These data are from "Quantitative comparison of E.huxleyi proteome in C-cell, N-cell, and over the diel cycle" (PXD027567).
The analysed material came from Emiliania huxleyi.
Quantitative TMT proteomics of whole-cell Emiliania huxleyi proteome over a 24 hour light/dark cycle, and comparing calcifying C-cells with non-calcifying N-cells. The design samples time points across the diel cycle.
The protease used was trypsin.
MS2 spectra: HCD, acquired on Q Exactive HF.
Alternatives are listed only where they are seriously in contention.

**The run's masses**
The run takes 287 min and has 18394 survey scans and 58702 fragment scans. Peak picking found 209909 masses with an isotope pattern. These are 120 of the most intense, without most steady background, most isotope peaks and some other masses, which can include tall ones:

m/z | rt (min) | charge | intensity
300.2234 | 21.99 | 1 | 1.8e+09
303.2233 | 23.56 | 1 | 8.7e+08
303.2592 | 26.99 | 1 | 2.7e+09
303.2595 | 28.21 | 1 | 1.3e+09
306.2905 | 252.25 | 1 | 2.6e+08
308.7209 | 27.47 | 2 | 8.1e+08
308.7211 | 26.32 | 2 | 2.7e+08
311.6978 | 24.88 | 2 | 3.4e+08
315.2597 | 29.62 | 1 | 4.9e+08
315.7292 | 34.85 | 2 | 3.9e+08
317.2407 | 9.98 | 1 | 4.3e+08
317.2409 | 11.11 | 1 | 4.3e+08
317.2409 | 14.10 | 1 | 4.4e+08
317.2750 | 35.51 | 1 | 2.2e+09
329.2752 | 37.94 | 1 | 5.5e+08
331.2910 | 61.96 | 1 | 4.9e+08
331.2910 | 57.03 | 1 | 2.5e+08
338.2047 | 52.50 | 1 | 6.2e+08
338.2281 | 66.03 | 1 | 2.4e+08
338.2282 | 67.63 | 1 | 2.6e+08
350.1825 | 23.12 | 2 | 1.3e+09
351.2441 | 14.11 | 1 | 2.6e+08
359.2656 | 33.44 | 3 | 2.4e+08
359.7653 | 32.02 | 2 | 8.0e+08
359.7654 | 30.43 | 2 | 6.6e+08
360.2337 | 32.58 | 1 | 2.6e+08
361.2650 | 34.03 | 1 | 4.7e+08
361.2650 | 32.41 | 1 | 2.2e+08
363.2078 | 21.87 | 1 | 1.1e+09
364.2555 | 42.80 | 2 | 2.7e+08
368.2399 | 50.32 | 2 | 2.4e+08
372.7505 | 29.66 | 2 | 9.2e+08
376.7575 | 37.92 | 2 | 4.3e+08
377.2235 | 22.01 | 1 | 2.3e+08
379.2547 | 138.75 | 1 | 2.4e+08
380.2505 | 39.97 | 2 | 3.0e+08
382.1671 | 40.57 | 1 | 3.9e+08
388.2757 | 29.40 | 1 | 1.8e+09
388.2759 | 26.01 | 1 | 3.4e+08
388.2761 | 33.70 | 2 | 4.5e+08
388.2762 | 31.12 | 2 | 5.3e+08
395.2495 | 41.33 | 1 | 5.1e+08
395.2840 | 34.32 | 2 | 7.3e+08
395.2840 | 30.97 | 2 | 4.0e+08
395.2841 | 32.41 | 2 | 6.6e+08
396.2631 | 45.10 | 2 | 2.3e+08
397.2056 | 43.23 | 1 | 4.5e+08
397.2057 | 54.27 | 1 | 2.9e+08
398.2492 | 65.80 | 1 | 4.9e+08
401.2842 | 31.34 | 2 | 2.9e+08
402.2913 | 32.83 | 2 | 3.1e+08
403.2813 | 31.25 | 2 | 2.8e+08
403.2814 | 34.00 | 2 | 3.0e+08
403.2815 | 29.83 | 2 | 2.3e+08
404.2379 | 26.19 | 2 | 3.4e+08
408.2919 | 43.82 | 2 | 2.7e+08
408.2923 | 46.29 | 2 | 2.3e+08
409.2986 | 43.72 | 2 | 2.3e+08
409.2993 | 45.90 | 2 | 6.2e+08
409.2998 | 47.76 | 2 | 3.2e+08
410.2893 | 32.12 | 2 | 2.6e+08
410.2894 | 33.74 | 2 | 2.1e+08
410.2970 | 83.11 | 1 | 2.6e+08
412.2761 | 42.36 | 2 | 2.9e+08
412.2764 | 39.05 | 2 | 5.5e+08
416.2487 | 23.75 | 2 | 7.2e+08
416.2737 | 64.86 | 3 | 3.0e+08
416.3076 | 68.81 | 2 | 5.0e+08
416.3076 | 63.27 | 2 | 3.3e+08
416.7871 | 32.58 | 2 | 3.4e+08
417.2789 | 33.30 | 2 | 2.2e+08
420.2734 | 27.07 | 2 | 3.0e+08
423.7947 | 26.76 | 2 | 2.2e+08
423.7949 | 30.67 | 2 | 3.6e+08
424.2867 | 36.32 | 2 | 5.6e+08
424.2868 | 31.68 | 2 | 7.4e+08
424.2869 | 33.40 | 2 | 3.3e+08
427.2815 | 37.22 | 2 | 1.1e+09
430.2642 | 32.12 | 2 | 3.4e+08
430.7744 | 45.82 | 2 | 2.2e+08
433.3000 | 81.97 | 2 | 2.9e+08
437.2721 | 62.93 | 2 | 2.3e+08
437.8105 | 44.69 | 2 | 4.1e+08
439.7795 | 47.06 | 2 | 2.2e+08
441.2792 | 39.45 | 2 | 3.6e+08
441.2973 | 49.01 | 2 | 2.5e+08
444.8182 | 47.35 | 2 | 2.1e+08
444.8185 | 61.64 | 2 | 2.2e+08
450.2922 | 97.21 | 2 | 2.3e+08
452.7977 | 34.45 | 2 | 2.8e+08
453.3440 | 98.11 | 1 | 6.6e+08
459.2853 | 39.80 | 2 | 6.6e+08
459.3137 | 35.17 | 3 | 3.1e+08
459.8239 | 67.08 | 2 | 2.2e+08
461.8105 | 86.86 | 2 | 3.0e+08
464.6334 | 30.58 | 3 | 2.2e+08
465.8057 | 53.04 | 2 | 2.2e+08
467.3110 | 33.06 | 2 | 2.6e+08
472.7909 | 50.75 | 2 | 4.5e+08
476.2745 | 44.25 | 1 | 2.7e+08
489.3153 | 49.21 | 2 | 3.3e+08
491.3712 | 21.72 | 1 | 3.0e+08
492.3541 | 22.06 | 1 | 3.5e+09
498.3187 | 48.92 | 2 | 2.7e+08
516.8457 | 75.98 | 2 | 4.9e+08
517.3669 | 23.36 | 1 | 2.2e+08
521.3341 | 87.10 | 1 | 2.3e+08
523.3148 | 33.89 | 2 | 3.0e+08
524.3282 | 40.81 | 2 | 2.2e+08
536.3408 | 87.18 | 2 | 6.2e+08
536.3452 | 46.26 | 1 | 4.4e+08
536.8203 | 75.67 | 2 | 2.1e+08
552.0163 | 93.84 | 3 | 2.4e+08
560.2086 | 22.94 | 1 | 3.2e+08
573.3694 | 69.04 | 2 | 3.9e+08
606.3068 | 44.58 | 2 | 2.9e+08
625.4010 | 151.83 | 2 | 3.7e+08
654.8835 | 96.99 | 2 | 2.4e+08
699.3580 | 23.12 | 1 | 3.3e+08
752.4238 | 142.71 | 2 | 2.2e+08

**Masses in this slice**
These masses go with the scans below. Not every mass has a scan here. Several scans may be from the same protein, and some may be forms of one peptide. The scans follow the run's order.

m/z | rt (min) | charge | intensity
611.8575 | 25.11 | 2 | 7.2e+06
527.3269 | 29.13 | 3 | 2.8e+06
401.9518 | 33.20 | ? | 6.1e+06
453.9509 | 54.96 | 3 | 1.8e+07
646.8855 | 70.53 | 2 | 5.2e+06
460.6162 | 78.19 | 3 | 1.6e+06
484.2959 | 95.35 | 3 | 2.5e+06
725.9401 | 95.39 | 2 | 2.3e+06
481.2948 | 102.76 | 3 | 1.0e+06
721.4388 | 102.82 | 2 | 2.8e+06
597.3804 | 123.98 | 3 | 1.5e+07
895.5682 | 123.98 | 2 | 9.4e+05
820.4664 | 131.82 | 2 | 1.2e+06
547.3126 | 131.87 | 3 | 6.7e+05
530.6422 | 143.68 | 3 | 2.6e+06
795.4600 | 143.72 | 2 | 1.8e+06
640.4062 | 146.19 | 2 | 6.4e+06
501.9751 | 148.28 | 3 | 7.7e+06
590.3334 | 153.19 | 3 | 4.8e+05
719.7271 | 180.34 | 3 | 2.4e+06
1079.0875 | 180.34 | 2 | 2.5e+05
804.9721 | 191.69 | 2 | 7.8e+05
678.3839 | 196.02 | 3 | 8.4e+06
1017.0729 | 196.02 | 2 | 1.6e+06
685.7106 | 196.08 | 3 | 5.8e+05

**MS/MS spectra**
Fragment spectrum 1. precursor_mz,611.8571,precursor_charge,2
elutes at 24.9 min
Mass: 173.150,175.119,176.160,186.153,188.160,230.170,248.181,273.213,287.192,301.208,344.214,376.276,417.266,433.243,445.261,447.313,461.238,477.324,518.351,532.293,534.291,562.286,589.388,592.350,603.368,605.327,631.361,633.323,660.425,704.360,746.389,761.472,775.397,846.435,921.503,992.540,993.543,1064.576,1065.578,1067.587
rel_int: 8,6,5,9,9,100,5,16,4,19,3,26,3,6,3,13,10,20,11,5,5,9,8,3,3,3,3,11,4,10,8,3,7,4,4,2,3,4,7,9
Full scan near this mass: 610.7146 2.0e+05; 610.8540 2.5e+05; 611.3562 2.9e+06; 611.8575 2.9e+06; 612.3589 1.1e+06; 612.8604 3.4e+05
Candidate peptides:
#1 (+229.16)-GGTSVDTK(+229.16) (confidence 0.95)
Source protein: Isochorismatase-like domain-containing protein (EHUX00137_LOCUS5176, R1E9D2)
Fragment ions: whole tag = 230.17 | y1 = 376.28 | y2 = 477.32 | b6 = 746.39 | b4 = 532.29 | b1 = 287.19 | b2 = 344.21 | a3 = 417.27 | y3 = 592.35 | b3 = 445.26 | a5 = 603.37 | b5 = 631.36
Probably co-isolated: (+229.16)-AC(+57.02)TAAAAK(+229.16), 2+, precursor 611.36. Ions: y2 = 447.31 | b2 = 461.24 | y3 = 518.35 | b3 = 562.29 | y4 = 589.39 | b4 = 633.32 | y5 = 660.43 | b5 = 704.36 | y6 = 761.47 | b6 = 775.40 | b7 = 846.44 | y7 = 921.50

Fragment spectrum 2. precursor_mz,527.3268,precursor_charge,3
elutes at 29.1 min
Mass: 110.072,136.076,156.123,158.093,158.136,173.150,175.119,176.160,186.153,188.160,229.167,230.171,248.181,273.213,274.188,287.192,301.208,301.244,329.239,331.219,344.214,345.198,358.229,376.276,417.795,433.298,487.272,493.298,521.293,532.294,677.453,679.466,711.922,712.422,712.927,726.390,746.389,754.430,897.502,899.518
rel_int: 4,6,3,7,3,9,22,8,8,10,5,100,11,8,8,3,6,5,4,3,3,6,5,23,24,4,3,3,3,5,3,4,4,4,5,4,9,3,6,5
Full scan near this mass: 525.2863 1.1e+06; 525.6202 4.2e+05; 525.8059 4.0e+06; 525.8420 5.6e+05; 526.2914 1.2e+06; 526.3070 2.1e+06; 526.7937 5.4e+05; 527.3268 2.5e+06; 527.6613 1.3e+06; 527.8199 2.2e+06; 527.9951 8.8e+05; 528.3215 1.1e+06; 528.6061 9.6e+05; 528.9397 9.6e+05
Compared with scan 1, the neutral mass is about 357.26 Da heavier. Shared peaks include scan 1's b1, b2, b4, b6 and y1.
Candidate peptides:
#1 (+229.16)-GGTSVDTK(+229.16)K(+229.16) (confidence 0.99)
Source protein: Isochorismatase-like domain-containing protein (EHUX00137_LOCUS5176, R1E9D2)
Fragment ions: whole tag = 230.17 | y3^2 = 417.80 | y1 = 376.28 | b6 = 746.39 | b4 = 532.29 | b1 = 287.19 | b2 = 344.21

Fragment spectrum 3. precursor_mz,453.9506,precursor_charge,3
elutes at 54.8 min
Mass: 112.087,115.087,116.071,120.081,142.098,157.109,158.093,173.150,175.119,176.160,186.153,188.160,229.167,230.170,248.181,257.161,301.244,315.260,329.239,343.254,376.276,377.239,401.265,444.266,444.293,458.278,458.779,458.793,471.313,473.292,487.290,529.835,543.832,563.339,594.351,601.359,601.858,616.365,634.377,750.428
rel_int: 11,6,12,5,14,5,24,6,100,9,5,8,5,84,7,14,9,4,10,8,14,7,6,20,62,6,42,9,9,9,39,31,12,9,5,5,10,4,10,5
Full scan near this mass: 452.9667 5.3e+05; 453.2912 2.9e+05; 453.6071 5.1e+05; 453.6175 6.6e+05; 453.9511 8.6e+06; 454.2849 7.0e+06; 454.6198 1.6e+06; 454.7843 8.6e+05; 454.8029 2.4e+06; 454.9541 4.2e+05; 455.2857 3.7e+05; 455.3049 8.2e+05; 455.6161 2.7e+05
Candidate peptides:
#1 (+229.16)-LGPLPHEIVR (confidence 0.55)
Source protein: Uncharacterized protein (EHUX00137_LOCUS46514, A0A7S3X6K2), if the peptide is right
Fragment ions: y1 = 175.12 | whole tag = 230.17 | b7^2 = 487.29 | y1-NH3 = 158.09 | y2-NH3 = 257.16 | b8^2 = 543.83 | imm(R-NH3) = 112.09 | b1 = 343.25 | y1-H2O = 157.11 | y6 = 750.43 | a1 = 315.26

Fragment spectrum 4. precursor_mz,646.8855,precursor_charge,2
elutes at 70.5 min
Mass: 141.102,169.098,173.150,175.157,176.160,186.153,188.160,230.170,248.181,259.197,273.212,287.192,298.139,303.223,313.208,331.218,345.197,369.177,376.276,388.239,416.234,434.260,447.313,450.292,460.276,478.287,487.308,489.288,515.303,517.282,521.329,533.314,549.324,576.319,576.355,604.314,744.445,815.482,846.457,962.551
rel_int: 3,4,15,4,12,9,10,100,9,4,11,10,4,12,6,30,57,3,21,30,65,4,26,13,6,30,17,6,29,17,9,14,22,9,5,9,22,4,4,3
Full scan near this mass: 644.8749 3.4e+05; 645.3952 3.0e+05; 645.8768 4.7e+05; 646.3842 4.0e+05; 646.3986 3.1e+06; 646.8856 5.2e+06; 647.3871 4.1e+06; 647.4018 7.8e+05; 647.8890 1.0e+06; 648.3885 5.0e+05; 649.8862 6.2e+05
Candidate peptides:
#1 (+229.16)-TFAPAEAK(+229.16) (confidence 0.99)
Source protein: Isochorismatase-like domain-containing protein (EHUX00137_LOCUS5176, R1E9D2)
Fragment ions: whole tag = 230.17 | b2 = 478.29 | b1 = 331.22 | y2 = 447.31 | b3 = 549.32 | y5 = 744.45 | y1 = 376.28 | a2 = 450.29 | a1 = 303.22 | a3 = 521.33 | b2-H2O = 460.28 | y3 = 576.36 | y6 = 815.48 | PAE internal = 298.14 | b6 = 846.46 | APAE internal = 369.18 | y7 = 962.55

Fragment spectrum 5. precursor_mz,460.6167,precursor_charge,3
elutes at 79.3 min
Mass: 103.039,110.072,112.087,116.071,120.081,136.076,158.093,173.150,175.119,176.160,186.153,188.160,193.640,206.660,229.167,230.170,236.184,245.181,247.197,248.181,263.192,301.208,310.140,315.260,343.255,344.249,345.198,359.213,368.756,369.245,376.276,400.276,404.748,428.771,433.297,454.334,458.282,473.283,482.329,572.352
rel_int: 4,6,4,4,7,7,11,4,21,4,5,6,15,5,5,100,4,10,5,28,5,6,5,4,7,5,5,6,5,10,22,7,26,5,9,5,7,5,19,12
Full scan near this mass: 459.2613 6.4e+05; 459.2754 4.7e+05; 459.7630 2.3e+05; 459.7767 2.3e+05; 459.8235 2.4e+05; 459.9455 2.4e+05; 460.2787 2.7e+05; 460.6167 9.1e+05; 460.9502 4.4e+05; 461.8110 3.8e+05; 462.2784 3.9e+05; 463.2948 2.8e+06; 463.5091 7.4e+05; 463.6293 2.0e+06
Candidate peptides:
#1 (+229.16)-RLPPDVLNAR (confidence 0.90)
Source protein: Ubiquinol-cytochrome C reductase complex 14kD subunit (EHUX00137_LOCUS40745, R1DLK4)
Fragment ions: whole tag = 230.17 | b5^2 = 404.75 | y1 = 175.12 | b2-NH3 = 482.33 | b1^2 = 193.64 | y5 = 572.35 | y1-NH3 = 158.09 | y4 = 473.28 | PPD internal = 310.14 | imm(R-NH3) = 112.09

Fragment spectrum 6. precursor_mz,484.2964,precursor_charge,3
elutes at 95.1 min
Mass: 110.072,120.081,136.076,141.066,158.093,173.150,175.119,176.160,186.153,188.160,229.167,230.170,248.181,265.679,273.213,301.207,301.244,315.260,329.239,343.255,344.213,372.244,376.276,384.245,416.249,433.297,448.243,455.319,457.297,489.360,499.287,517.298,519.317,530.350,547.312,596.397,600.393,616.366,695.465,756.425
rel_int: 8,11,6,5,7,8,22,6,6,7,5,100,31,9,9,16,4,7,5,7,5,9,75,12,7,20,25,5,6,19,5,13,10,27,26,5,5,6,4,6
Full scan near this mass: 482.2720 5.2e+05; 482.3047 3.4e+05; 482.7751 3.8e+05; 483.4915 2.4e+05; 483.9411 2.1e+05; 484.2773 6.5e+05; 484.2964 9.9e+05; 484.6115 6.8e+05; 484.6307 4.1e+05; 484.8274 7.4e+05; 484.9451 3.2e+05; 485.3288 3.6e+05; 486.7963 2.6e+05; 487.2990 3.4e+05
Candidate peptides:
#1 (+229.16)-AM(+15.99)VLSSQIK(+229.16) (confidence 0.99)
Source protein: Ubiquinol-cytochrome C reductase complex 14kD subunit (EHUX00137_LOCUS40745, R1DLK4)
Fragment ions: whole tag = 230.17 | y1 = 376.28 | b3 = 547.31 | b2 = 448.24 | y2 = 489.36 | b1 = 301.21 | b2-CH4SO = 384.25 | a3 = 519.32 | a1 = 273.21 | y3-NH3 = 600.39 | y4-NH3^2 = 344.21 | b4-CH4SO = 596.40

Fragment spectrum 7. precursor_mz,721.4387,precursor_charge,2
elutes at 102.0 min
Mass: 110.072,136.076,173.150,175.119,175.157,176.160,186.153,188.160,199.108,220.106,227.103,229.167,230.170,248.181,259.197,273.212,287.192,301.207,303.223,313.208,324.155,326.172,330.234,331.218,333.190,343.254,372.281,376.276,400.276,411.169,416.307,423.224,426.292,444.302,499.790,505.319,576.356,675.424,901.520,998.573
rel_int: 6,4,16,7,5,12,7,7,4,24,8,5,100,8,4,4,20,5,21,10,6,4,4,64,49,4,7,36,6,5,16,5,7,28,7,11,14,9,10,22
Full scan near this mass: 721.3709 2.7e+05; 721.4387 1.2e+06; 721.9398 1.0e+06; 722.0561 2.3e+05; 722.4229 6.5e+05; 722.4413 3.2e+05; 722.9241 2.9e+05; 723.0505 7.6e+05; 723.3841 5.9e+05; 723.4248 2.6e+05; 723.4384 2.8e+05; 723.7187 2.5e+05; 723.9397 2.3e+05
Candidate peptides:
#1 (+229.16)-TLPPEVAEK(+229.16) (confidence 0.99)
Source protein: Ubiquinol-cytochrome C reductase complex 14kD subunit (EHUX00137_LOCUS40745, R1DLK4)
Fragment ions: whole tag = 230.17 | b1 = 331.22 | y1 = 376.28 | b2 = 444.30 | y7 = 998.57 | a1 = 303.22 | a2 = 416.31 | y3 = 576.36 | y2 = 505.32 | y6 = 901.52 | y4 = 675.42 | PE internal = 227.10 | y7^2 = 499.79 | b2-H2O = 426.29 | PPE internal = 324.16 | PPEV internal = 423.22 | PEV internal = 326.17 | PE-CO internal = 199.11

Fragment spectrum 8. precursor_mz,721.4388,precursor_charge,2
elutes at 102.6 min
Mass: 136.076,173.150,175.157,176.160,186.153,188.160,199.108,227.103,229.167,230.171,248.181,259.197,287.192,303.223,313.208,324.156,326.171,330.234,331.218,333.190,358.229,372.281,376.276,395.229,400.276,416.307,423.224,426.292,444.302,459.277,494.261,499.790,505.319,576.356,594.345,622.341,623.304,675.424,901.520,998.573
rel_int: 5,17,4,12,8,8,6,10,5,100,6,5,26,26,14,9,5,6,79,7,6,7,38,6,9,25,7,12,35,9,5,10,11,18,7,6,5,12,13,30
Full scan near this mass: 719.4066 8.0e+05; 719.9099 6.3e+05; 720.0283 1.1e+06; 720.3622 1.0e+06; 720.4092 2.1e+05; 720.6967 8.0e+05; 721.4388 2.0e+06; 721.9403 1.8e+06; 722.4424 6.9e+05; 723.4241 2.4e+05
Same precursor as scan 7. Recurring here: that scan's b2, y1, y2, y3, y4, y6, y7 and y7^2.
Candidate peptides:
#1 (+229.16)-TLPPEVAEK(+229.16) (confidence 0.99)
Source protein: Ubiquinol-cytochrome C reductase complex 14kD subunit (EHUX00137_LOCUS40745, R1DLK4)
Fragment ions: whole tag = 230.17 | b1 = 331.22 | y1 = 376.28 | b2 = 444.30 | y7 = 998.57 | a1 = 303.22 | a2 = 416.31 | y3 = 576.36 | y6 = 901.52 | y4 = 675.42 | b2-H2O = 426.29 | y2 = 505.32 | PE internal = 227.10 | y7^2 = 499.79 | PPE internal = 324.16 | PPEV internal = 423.22 | PE-CO internal = 199.11 | PPEVAE internal = 623.30 | PPEVA internal = 494.26 | PEV internal = 326.17

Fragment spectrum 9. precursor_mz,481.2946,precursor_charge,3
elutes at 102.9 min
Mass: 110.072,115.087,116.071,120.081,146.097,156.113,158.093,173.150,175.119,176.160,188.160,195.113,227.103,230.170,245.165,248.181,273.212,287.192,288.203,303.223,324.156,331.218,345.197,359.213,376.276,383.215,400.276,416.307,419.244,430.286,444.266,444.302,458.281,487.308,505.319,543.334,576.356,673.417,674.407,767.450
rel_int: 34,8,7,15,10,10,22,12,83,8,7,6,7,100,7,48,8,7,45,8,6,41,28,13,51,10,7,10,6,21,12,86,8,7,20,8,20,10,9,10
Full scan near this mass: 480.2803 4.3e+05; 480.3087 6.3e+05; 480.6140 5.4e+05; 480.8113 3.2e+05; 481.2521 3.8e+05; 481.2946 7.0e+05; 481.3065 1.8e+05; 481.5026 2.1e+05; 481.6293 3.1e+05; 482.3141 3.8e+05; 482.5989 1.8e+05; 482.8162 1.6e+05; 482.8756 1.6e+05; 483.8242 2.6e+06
The same neutral mass as scan 7, at another charge. The peaks in common include scan 7's b1, b2, y1, y2 and y3.
Candidate peptides:
#1 (+229.16)-TLPPEVAEK(+229.16) (confidence 0.99)
Source protein: Ubiquinol-cytochrome C reductase complex 14kD subunit (EHUX00137_LOCUS40745, R1DLK4)
Fragment ions: whole tag = 230.17 | b2 = 444.30 | y1 = 376.28 | b1 = 331.22 | y2 = 505.32 | y3 = 576.36 | a2 = 416.31 | b5 = 767.45 | a1 = 303.22 | y2-H2O = 487.31 | PPE internal = 324.16

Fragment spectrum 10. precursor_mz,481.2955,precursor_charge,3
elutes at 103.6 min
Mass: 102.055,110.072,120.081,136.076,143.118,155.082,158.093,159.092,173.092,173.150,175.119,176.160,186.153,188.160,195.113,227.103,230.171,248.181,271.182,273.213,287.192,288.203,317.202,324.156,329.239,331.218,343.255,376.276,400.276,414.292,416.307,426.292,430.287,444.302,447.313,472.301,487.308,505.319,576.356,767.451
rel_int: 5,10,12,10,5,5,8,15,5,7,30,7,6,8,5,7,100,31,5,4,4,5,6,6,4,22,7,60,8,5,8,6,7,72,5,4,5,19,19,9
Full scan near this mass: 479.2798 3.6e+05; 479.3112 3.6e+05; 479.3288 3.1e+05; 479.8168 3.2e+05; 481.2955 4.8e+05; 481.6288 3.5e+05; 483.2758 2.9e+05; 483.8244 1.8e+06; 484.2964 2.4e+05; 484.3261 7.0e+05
The same neutral mass as scan 8, at another charge. Shared peaks include that scan's b1, b2, y1, y2 and y3.
Candidate peptides:
#1 (+229.16)-TLPPEVAEK(+229.16) (confidence 0.99)
Source protein: Ubiquinol-cytochrome C reductase complex 14kD subunit (EHUX00137_LOCUS40745, R1DLK4)
Fragment ions: whole tag = 230.17 | b2 = 444.30 | y1 = 376.28 | b1 = 331.22 | y2 = 505.32 | y3 = 576.36 | b5 = 767.45 | a2 = 416.31 | b2-H2O = 426.29 | PPE internal = 324.16 | y2-H2O = 487.31 | imm(E) = 102.06

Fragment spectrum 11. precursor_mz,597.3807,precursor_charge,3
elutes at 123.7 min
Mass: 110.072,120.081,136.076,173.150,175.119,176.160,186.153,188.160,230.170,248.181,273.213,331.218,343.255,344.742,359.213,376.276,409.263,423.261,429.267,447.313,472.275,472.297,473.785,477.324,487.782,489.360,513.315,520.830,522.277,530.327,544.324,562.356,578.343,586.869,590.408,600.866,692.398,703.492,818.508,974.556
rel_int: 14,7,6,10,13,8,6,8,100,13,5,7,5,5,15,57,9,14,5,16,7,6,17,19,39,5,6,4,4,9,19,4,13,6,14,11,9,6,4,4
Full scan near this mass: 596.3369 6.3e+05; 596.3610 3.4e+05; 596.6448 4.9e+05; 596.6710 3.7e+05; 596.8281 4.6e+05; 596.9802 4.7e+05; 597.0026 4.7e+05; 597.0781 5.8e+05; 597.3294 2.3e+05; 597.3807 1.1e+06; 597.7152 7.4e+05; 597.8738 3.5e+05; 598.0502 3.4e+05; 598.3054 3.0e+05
Candidate peptides:
#1 (+229.16)-EK(+229.16)EELLLTK(+229.16) (confidence 0.99)
Source protein: Ubiquinol-cytochrome C reductase complex 14kD subunit (EHUX00137_LOCUS40745, R1DLK4)
Fragment ions: whole tag = 230.17 | y1 = 376.28 | b4^2 = 487.78 | b5^2 = 544.32 | y2 = 477.32 | b1 = 359.21 | b3^2 = 423.26 | y3 = 590.41 | b6^2 = 600.87 | a1 = 331.22 | y4 = 703.49 | b4 = 974.56

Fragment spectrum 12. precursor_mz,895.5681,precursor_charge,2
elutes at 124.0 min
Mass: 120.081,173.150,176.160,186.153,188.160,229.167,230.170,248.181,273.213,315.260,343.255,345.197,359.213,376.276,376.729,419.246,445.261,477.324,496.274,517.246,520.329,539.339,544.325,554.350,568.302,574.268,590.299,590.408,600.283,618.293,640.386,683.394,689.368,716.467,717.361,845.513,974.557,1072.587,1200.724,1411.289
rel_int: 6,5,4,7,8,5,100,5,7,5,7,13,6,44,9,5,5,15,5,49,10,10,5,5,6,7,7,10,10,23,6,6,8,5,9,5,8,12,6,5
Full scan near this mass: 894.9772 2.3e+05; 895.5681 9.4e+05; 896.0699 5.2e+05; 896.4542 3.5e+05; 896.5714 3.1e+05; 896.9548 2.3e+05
Same neutral mass as scan 11, in a different charge state and at about the same time. Recurring here: scan 11's b1, b4, b5^2, y1, y2 and y3.
Candidate peptides:
#1 (+229.16)-EK(+229.16)EELLLTK(+229.16) (confidence 0.99)
Source protein: Ubiquinol-cytochrome C reductase complex 14kD subunit (EHUX00137_LOCUS40745, R1DLK4)
Fragment ions: whole tag = 230.17 | y1 = 376.28 | y2 = 477.32 | y3 = 590.41 | b4 = 974.56 | b6 = 1200.72 | b1 = 359.21 | b5^2 = 544.33 | b2 = 716.47 | b3 = 845.51
Probably co-isolated: (+229.16)-DGDTVPSTFTYK(+229.16), 2+, precursor 894.98. Ions: b3 = 517.25 | y2 = 539.34 | b4 = 618.29 | y3 = 640.39 | b5 = 717.36 | y7 = 1072.59

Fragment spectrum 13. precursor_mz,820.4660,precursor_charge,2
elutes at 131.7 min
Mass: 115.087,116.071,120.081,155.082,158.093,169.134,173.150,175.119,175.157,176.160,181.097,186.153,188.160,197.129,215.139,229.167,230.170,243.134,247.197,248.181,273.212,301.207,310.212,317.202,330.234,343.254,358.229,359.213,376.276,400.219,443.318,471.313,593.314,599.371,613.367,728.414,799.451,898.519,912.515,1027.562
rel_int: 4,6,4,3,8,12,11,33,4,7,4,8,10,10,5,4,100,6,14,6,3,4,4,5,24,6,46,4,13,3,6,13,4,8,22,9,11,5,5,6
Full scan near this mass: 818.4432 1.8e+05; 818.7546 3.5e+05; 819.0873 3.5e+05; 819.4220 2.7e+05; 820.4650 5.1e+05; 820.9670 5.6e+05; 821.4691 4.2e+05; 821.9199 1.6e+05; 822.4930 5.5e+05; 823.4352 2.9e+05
Candidate peptides:
#1 (+229.16)-QIQEAVEPVLER (confidence 0.99)
Source protein: Surfeit locus protein 4 (EMIHUDRAFT_422055, R1DGG4)
Fragment ions: whole tag = 230.17 | b1 = 358.23 | y1 = 175.12 | a1 = 330.23 | y5 = 613.37 | b2 = 471.31 | PV-CO internal = 169.13 | b5 = 799.45 | PV internal = 197.13 | b4 = 728.41 | b3 = 599.37 | y1-NH3 = 158.09 | a2 = 443.32 | b7 = 1027.56 | LE internal = 243.13 | b6 = 898.52 | y8 = 912.52 | LE-CO internal = 215.14 | PVL internal = 310.21 | y3-NH3 = 400.22

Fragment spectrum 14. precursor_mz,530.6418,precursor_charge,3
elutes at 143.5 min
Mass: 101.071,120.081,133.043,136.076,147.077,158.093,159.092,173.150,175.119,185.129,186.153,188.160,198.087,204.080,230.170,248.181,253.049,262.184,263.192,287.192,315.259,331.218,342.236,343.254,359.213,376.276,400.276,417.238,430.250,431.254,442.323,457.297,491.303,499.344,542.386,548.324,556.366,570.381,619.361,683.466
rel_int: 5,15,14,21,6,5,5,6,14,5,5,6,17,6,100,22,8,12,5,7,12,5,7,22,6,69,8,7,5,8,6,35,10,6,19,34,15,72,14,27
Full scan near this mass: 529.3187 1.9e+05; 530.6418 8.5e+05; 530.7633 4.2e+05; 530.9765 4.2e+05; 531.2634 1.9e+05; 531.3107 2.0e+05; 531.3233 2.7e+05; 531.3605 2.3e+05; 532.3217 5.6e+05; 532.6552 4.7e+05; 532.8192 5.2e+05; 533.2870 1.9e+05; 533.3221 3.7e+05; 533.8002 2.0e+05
Candidate peptides:
#1 (+229.16)-GLGILAGC(+57.02)AGDK(+229.16) (confidence 0.99)
Source protein: Isochorismatase-like domain-containing protein (EHUX00137_LOCUS5176, R1E9D2)
Fragment ions: whole tag = 230.17 | b4 = 570.38 | y1 = 376.28 | b3 = 457.30 | y3 = 548.32 | b5 = 683.47 | a4 = 542.39 | imm(C(cam)) = 133.04 | y4 = 619.36 | y2 = 491.30 | b2 = 400.28 | b1 = 287.19 | LA internal = 185.13

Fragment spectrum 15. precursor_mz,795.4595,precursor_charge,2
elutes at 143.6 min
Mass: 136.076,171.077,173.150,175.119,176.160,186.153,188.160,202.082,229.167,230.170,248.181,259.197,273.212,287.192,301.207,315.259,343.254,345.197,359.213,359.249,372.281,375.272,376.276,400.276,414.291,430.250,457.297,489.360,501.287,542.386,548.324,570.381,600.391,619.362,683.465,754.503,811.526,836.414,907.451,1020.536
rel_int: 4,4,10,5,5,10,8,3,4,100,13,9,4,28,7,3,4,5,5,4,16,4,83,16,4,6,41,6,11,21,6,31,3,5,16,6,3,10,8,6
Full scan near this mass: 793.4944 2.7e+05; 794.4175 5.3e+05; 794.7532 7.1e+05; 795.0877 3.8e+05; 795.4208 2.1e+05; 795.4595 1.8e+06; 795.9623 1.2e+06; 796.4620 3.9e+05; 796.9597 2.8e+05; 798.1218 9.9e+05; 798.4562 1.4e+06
Same neutral mass as scan 14, in a different charge state and at about the same time. The peaks in common include that scan's b1, b2, b3, b4, b5, y1, y3 and y4.
Candidate peptides:
#1 (+229.16)-GLGILAGC(+57.02)AGDK(+229.16) (confidence 0.99)
Source protein: Isochorismatase-like domain-containing protein (EHUX00137_LOCUS5176, R1E9D2)
Fragment ions: whole tag = 230.17 | y1 = 376.28 | b3 = 457.30 | b4 = 570.38 | b1 = 287.19 | a4 = 542.39 | a2 = 372.28 | b2 = 400.28 | b5 = 683.47 | y6 = 836.41 | a1 = 259.20 | y7 = 907.45 | y3 = 548.32 | b6 = 754.50 | y8 = 1020.54 | y4 = 619.36 | y1-NH3 = 359.25 | b7 = 811.53

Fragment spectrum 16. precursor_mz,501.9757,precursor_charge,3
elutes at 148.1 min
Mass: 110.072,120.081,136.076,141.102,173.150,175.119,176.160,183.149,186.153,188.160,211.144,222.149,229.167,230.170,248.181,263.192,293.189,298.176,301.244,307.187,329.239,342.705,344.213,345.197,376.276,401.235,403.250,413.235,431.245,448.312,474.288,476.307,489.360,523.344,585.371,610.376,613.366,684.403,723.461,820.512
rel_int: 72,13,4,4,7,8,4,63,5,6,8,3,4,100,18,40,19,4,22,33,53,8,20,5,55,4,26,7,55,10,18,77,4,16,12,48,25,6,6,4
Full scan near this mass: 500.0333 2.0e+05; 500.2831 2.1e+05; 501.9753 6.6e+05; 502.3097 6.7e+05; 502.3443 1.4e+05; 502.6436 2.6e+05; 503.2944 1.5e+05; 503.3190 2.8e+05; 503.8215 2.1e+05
Candidate peptides:
#1 (+229.16)-VFHAPISFK(+229.16) (confidence 0.99)
Source protein: Isochorismatase-like domain-containing protein (EHUX00137_LOCUS5176, R1E9D2)
Fragment ions: whole tag = 230.17 | b2 = 476.31 | imm(H) = 110.07 | PI-CO internal = 183.15 | y1 = 376.28 | b1 = 329.24 | y3 = 610.38 | b3^2 = 307.19 | b3 = 613.37 | a1 = 301.24 | y2 = 523.34 | imm(F) = 120.08 | a3 = 585.37 | a2 = 448.31 | PI internal = 211.14 | b4^2 = 342.71 | b4 = 684.40 | y4 = 723.46 | y5 = 820.51 | PIS internal = 298.18

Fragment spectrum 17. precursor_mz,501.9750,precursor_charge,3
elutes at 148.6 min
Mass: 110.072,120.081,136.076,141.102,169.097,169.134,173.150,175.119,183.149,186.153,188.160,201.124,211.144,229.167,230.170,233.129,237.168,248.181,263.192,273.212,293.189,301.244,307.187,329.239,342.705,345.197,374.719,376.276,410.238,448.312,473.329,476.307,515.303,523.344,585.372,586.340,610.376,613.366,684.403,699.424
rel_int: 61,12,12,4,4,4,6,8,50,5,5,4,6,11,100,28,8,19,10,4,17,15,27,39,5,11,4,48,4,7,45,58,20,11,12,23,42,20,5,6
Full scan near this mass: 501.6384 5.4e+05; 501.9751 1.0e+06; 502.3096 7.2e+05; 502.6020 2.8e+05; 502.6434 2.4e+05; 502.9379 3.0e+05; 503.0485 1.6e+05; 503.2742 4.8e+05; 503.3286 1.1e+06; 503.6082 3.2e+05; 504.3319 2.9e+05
The same precursor as scan 16. The peaks in common include scan 16's b2, b3, b3^2, b4, b4^2, y1, y2 and y3.
Candidate peptides:
#1 (+229.16)-VFHAPISFK(+229.16) (confidence 0.99)
Source protein: Isochorismatase-like domain-containing protein (EHUX00137_LOCUS5176, R1E9D2)
Fragment ions: whole tag = 230.17 | imm(H) = 110.07 | b2 = 476.31 | PI-CO internal = 183.15 | y1 = 376.28 | y3 = 610.38 | b1 = 329.24 | b3^2 = 307.19 | b3 = 613.37 | a1 = 301.24 | imm(F) = 120.08 | a3 = 585.37 | y2 = 523.34 | a2 = 448.31 | PI internal = 211.14 | b4 = 684.40 | b4^2 = 342.71 | AP internal = 169.10 | AP-CO internal = 141.10 | IS internal = 201.12

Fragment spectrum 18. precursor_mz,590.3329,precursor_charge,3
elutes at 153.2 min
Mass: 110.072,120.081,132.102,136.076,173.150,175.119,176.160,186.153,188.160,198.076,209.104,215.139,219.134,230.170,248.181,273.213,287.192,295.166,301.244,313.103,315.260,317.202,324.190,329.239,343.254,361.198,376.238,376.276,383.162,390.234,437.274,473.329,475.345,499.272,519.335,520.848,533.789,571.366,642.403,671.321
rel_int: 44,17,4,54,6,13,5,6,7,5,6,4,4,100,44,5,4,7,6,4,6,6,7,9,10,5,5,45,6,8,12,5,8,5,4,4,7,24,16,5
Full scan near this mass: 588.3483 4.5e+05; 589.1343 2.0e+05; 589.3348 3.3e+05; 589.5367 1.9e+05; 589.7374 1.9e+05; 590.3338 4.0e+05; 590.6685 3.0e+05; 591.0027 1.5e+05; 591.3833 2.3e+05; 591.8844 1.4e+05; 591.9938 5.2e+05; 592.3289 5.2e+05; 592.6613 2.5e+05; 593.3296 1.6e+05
Candidate peptides: no confident match

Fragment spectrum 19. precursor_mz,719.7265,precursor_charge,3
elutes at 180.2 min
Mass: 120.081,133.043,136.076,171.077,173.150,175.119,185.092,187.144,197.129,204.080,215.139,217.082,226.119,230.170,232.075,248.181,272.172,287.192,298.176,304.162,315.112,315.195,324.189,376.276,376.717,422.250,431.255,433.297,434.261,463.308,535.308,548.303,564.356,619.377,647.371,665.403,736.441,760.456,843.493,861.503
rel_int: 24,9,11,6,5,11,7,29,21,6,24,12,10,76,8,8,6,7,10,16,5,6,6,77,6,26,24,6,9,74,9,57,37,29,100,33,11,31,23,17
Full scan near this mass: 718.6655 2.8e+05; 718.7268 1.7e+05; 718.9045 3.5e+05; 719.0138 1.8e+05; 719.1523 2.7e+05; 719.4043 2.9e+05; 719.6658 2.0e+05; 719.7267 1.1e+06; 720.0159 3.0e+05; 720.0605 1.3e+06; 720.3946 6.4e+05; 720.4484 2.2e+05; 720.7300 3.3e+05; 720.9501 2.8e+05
Candidate peptides:
#1 (+229.16)-GFNVITLTDAC(+57.02)ATTSK(+229.16) (confidence 0.99)
Source protein: Isochorismatase-like domain-containing protein (EHUX00137_LOCUS5176, R1E9D2)
Fragment ions: b4 = 647.37 | y1 = 376.28 | whole tag = 230.17 | y2 = 463.31 | b3 = 548.30 | y3 = 564.36 | y4 = 665.40 | b5 = 760.46 | a4 = 619.38 | IT-CO internal = 187.14 | IT internal = 215.14 | imm(F) = 120.08 | b6-H2O = 843.49 | IT-H2O internal = 197.13 | b6 = 861.50 | TD internal = 217.08 | y5 = 736.44 | b2 = 434.26 | imm(C(cam)) = 133.04 | AC(+57.02) internal = 232.08 | b1 = 287.19 | AC(+57.02)-CO internal = 204.08

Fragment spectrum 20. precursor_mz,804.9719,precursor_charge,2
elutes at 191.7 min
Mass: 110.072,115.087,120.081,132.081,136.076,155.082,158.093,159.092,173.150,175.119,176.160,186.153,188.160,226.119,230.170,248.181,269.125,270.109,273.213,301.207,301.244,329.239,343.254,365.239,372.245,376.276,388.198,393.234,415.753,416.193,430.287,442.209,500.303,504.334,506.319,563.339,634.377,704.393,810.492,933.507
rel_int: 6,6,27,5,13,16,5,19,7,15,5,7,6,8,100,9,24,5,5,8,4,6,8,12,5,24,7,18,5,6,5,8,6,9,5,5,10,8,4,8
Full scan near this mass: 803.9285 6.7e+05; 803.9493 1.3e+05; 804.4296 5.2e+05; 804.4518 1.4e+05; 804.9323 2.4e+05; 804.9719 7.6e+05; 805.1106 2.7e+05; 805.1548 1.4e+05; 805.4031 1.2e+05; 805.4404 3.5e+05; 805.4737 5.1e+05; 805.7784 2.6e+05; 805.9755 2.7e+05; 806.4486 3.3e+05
Candidate peptides:
#1 (+229.16)-YLGPAVLLQSYR (confidence 0.70)
Source protein: Succinate dehydrogenase [ubiquinone] iron-sulfur subunit, mitochondrial (EMIHUDRAFT_415062, R1F8P8), if the peptide is right
Fragment ions: whole tag = 230.17 | b1 = 393.23 | y1 = 175.12 | imm(Y) = 136.08 | a1 = 365.24 | b2 = 506.32 | b3 = 563.34 | y1-NH3 = 158.09

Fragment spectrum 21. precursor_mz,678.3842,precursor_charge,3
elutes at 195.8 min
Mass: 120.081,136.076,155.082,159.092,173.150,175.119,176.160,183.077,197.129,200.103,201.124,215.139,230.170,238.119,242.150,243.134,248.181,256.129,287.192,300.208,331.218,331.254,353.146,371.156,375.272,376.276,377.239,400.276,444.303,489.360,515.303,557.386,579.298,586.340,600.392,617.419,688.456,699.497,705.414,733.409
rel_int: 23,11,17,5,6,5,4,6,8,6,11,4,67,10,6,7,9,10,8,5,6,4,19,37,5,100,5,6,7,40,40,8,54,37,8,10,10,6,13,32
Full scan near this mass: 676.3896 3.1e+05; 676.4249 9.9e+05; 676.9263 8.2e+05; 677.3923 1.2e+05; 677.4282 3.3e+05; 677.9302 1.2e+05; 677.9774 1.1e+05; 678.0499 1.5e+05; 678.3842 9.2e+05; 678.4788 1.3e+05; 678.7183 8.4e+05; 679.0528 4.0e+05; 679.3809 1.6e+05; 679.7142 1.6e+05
Candidate peptides:
#1 (+229.16)-GLDAFPGTDLEAQLK(+229.16) (confidence 0.99)
Source protein: Isochorismatase-like domain-containing protein (EHUX00137_LOCUS5176, R1E9D2)
Fragment ions: y1 = 376.28 | whole tag = 230.17 | b3 = 515.30 | y2 = 489.36 | b4 = 586.34 | PGTD internal = 371.16 | b5 = 733.41 | imm(F) = 120.08 | PG internal = 155.08 | a5 = 705.41 | y4 = 688.46 | PGT-H2O internal = 238.12 | PGT internal = 256.13 | y3 = 617.42 | y3-NH3 = 600.39 | b1 = 287.19 | LE internal = 243.13 | b2 = 400.28 | AQ internal = 200.10 | QL internal = 242.15 | LE-CO internal = 215.14

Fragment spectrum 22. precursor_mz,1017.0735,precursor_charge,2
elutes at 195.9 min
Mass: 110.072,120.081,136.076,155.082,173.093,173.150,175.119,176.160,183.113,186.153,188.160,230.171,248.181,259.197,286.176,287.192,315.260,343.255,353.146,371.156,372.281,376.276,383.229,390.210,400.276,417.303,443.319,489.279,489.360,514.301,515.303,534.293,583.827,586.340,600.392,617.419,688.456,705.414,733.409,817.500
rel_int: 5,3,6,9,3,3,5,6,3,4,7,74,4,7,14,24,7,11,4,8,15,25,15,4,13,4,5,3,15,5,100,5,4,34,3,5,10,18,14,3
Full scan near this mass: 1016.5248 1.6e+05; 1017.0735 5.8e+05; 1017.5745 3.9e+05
The same neutral mass as scan 21, at another charge and at about the same time. Recurring here: scan 21's b2, b3, b4, b5, y1, y2, y3 and y4.
Candidate peptides:
#1 (+229.16)-GLDAFPGTDLEAQLK(+229.16) (confidence 0.99)
Source protein: Isochorismatase-like domain-containing protein (EHUX00137_LOCUS5176, R1E9D2)
Fragment ions: b3 = 515.30 | whole tag = 230.17 | b4 = 586.34 | y1 = 376.28 | b1 = 287.19 | a5 = 705.41 | y2 = 489.36 | a2 = 372.28 | b5 = 733.41 | b2 = 400.28 | y4 = 688.46 | PG internal = 155.08 | PGTD internal = 371.16 | a1 = 259.20 | y7-H2O^2 = 514.30 | y3 = 617.42 | imm(F) = 120.08 | y5 = 817.50 | y3-NH3 = 600.39

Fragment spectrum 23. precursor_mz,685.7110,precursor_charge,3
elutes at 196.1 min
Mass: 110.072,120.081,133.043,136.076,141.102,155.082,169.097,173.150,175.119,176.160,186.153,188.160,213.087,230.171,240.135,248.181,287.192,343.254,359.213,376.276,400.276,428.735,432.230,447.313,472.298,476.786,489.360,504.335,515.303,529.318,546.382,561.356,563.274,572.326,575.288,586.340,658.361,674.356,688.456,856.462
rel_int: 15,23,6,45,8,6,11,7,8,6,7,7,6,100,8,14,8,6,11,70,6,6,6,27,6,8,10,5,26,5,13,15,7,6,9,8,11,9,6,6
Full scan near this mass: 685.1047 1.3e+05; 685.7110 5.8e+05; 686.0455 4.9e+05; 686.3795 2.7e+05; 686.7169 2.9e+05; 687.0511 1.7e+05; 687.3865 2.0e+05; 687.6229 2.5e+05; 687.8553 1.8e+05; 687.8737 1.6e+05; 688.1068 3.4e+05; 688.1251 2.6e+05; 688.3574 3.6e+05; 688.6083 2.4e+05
Compared with scan 22, this peptide measures about 21.98 Da heavier. The peaks in common include that scan's b1, b2, b3, b4, y1, y2 and y4.
Candidate peptides:
#1 (+229.16)-GLDAFPGTDLEAQLK(+229.16) and a sodium ion in place of a proton (+21.982 Da), position not fixed by the fragments (confidence 0.90)
Source protein: Isochorismatase-like domain-containing protein (EHUX00137_LOCUS5176, R1E9D2)
Fragment ions: whole tag = 230.17 | y1 = 376.28 | b3 = 515.30 | imm(F) = 120.08 | y2 = 489.36 | b4 = 586.34 | b1 = 287.19 | y6^2 = 476.79 | b2 = 400.28 | y4 = 688.46

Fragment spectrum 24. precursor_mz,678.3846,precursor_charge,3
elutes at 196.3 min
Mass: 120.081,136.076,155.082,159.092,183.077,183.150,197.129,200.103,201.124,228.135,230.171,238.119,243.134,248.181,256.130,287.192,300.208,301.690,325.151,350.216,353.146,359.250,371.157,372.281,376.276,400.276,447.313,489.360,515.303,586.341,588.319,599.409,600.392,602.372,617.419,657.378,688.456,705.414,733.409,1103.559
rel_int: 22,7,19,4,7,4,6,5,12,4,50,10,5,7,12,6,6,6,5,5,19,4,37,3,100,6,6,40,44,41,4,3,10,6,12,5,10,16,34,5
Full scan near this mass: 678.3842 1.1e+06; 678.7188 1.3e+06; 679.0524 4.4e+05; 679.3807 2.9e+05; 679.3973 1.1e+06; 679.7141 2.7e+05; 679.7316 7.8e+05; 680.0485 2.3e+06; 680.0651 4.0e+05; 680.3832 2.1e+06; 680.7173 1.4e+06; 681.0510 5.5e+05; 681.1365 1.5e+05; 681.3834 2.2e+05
The same neutral mass as scan 22, at another charge and at about the same time. The peaks in common include scan 22's b2, b3, b4, b5, y1, y2, y3 and y4.
Candidate peptides:
#1 (+229.16)-GLDAFPGTDLEAQLK(+229.16) (confidence 0.99)
Source protein: Isochorismatase-like domain-containing protein (EHUX00137_LOCUS5176, R1E9D2)
Fragment ions: y1 = 376.28 | whole tag = 230.17 | b3 = 515.30 | b4 = 586.34 | y2 = 489.36 | PGTD internal = 371.16 | b5 = 733.41 | imm(F) = 120.08 | PG internal = 155.08 | a5 = 705.41 | y3 = 617.42 | PGT internal = 256.13 | PGT-H2O internal = 238.12 | y3-NH3 = 600.39 | y4 = 688.46 | b2 = 400.28 | b1 = 287.19 | LE internal = 243.13 | AQ internal = 200.10 | b9 = 1103.56 | y1-NH3 = 359.25 | a2 = 372.28 | y3-H2O = 599.41

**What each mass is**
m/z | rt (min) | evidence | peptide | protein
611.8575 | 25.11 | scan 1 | (+229.16)-GGTSVDTK(+229.16) | Isochorismatase-like domain-containing protein (R1E9D2)
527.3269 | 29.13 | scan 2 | (+229.16)-GGTSVDTK(+229.16)K(+229.16) | Isochorismatase-like domain-containing protein (R1E9D2)
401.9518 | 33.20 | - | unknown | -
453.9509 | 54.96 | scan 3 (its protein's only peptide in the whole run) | (+229.16)-LGPLPHEIVR (uncertain) | Uncharacterized protein (A0A7S3X6K2), if the peptide is right (rests on one peptide)
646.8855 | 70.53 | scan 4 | (+229.16)-TFAPAEAK(+229.16) | Isochorismatase-like domain-containing protein (R1E9D2)
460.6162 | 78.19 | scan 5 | (+229.16)-RLPPDVLNAR | Ubiquinol-cytochrome C reductase complex 14kD subunit (R1DLK4)
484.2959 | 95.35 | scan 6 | (+229.16)-AM(+15.99)VLSSQIK(+229.16) | Ubiquinol-cytochrome C reductase complex 14kD subunit (R1DLK4)
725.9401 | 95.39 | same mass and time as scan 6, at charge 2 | (+229.16)-AM(+15.99)VLSSQIK(+229.16) | Ubiquinol-cytochrome C reductase complex 14kD subunit (R1DLK4)
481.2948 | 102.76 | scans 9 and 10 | (+229.16)-TLPPEVAEK(+229.16) | Ubiquinol-cytochrome C reductase complex 14kD subunit (R1DLK4)
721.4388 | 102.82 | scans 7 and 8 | (+229.16)-TLPPEVAEK(+229.16) | Ubiquinol-cytochrome C reductase complex 14kD subunit (R1DLK4)
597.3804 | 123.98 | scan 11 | (+229.16)-EK(+229.16)EELLLTK(+229.16) | Ubiquinol-cytochrome C reductase complex 14kD subunit (R1DLK4)
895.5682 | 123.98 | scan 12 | (+229.16)-EK(+229.16)EELLLTK(+229.16) | Ubiquinol-cytochrome C reductase complex 14kD subunit (R1DLK4)
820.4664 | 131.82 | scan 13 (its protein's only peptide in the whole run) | (+229.16)-QIQEAVEPVLER | Surfeit locus protein 4 (R1DGG4) (rests on one peptide)
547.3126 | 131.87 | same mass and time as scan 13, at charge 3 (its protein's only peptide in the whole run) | (+229.16)-QIQEAVEPVLER | Surfeit locus protein 4 (R1DGG4) (rests on one peptide)
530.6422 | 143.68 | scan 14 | (+229.16)-GLGILAGC(+57.02)AGDK(+229.16) | Isochorismatase-like domain-containing protein (R1E9D2)
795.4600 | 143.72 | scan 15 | (+229.16)-GLGILAGC(+57.02)AGDK(+229.16) | Isochorismatase-like domain-containing protein (R1E9D2)
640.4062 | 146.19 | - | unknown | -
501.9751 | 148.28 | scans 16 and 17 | (+229.16)-VFHAPISFK(+229.16) | Isochorismatase-like domain-containing protein (R1E9D2)
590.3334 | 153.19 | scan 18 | unknown | -
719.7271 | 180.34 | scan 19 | (+229.16)-GFNVITLTDAC(+57.02)ATTSK(+229.16) | Isochorismatase-like domain-containing protein (R1E9D2)
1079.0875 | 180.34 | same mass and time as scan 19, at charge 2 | (+229.16)-GFNVITLTDAC(+57.02)ATTSK(+229.16) | Isochorismatase-like domain-containing protein (R1E9D2)
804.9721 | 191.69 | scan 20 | (+229.16)-YLGPAVLLQSYR (uncertain) | Succinate dehydrogenase [ubiquinone] iron-sulfur subunit, mitochondrial (R1F8P8), if the peptide is right
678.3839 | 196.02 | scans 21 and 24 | (+229.16)-GLDAFPGTDLEAQLK(+229.16) | Isochorismatase-like domain-containing protein (R1E9D2)
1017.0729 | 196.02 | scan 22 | (+229.16)-GLDAFPGTDLEAQLK(+229.16) | Isochorismatase-like domain-containing protein (R1E9D2)
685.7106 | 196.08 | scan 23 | (+229.16)-GLDAFPGTDLEAQLK(+229.16) with a sodium ion in place of a proton (+21.982 Da) (unlocalised) | Isochorismatase-like domain-containing protein (R1E9D2)

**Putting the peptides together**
- Scans 1, 2, 4, 14, 15, 16, 17, 19, 21, 22, 23 and 24: 7 peptides of Isochorismatase-like domain-containing protein (EHUX00137_LOCUS5176, R1E9D2). These scans cover residues 35-51, 101-109, 119-130, 159-173 and 202-217 of its 243 residues.
- Scans 5, 6, 7, 8, 9, 10, 11 and 12: 4 peptides of Ubiquinol-cytochrome C reductase complex 14kD subunit (EHUX00137_LOCUS40745, R1DLK4). These scans cover residues 64-73, 80-97 and 115-123 of its 123 residues.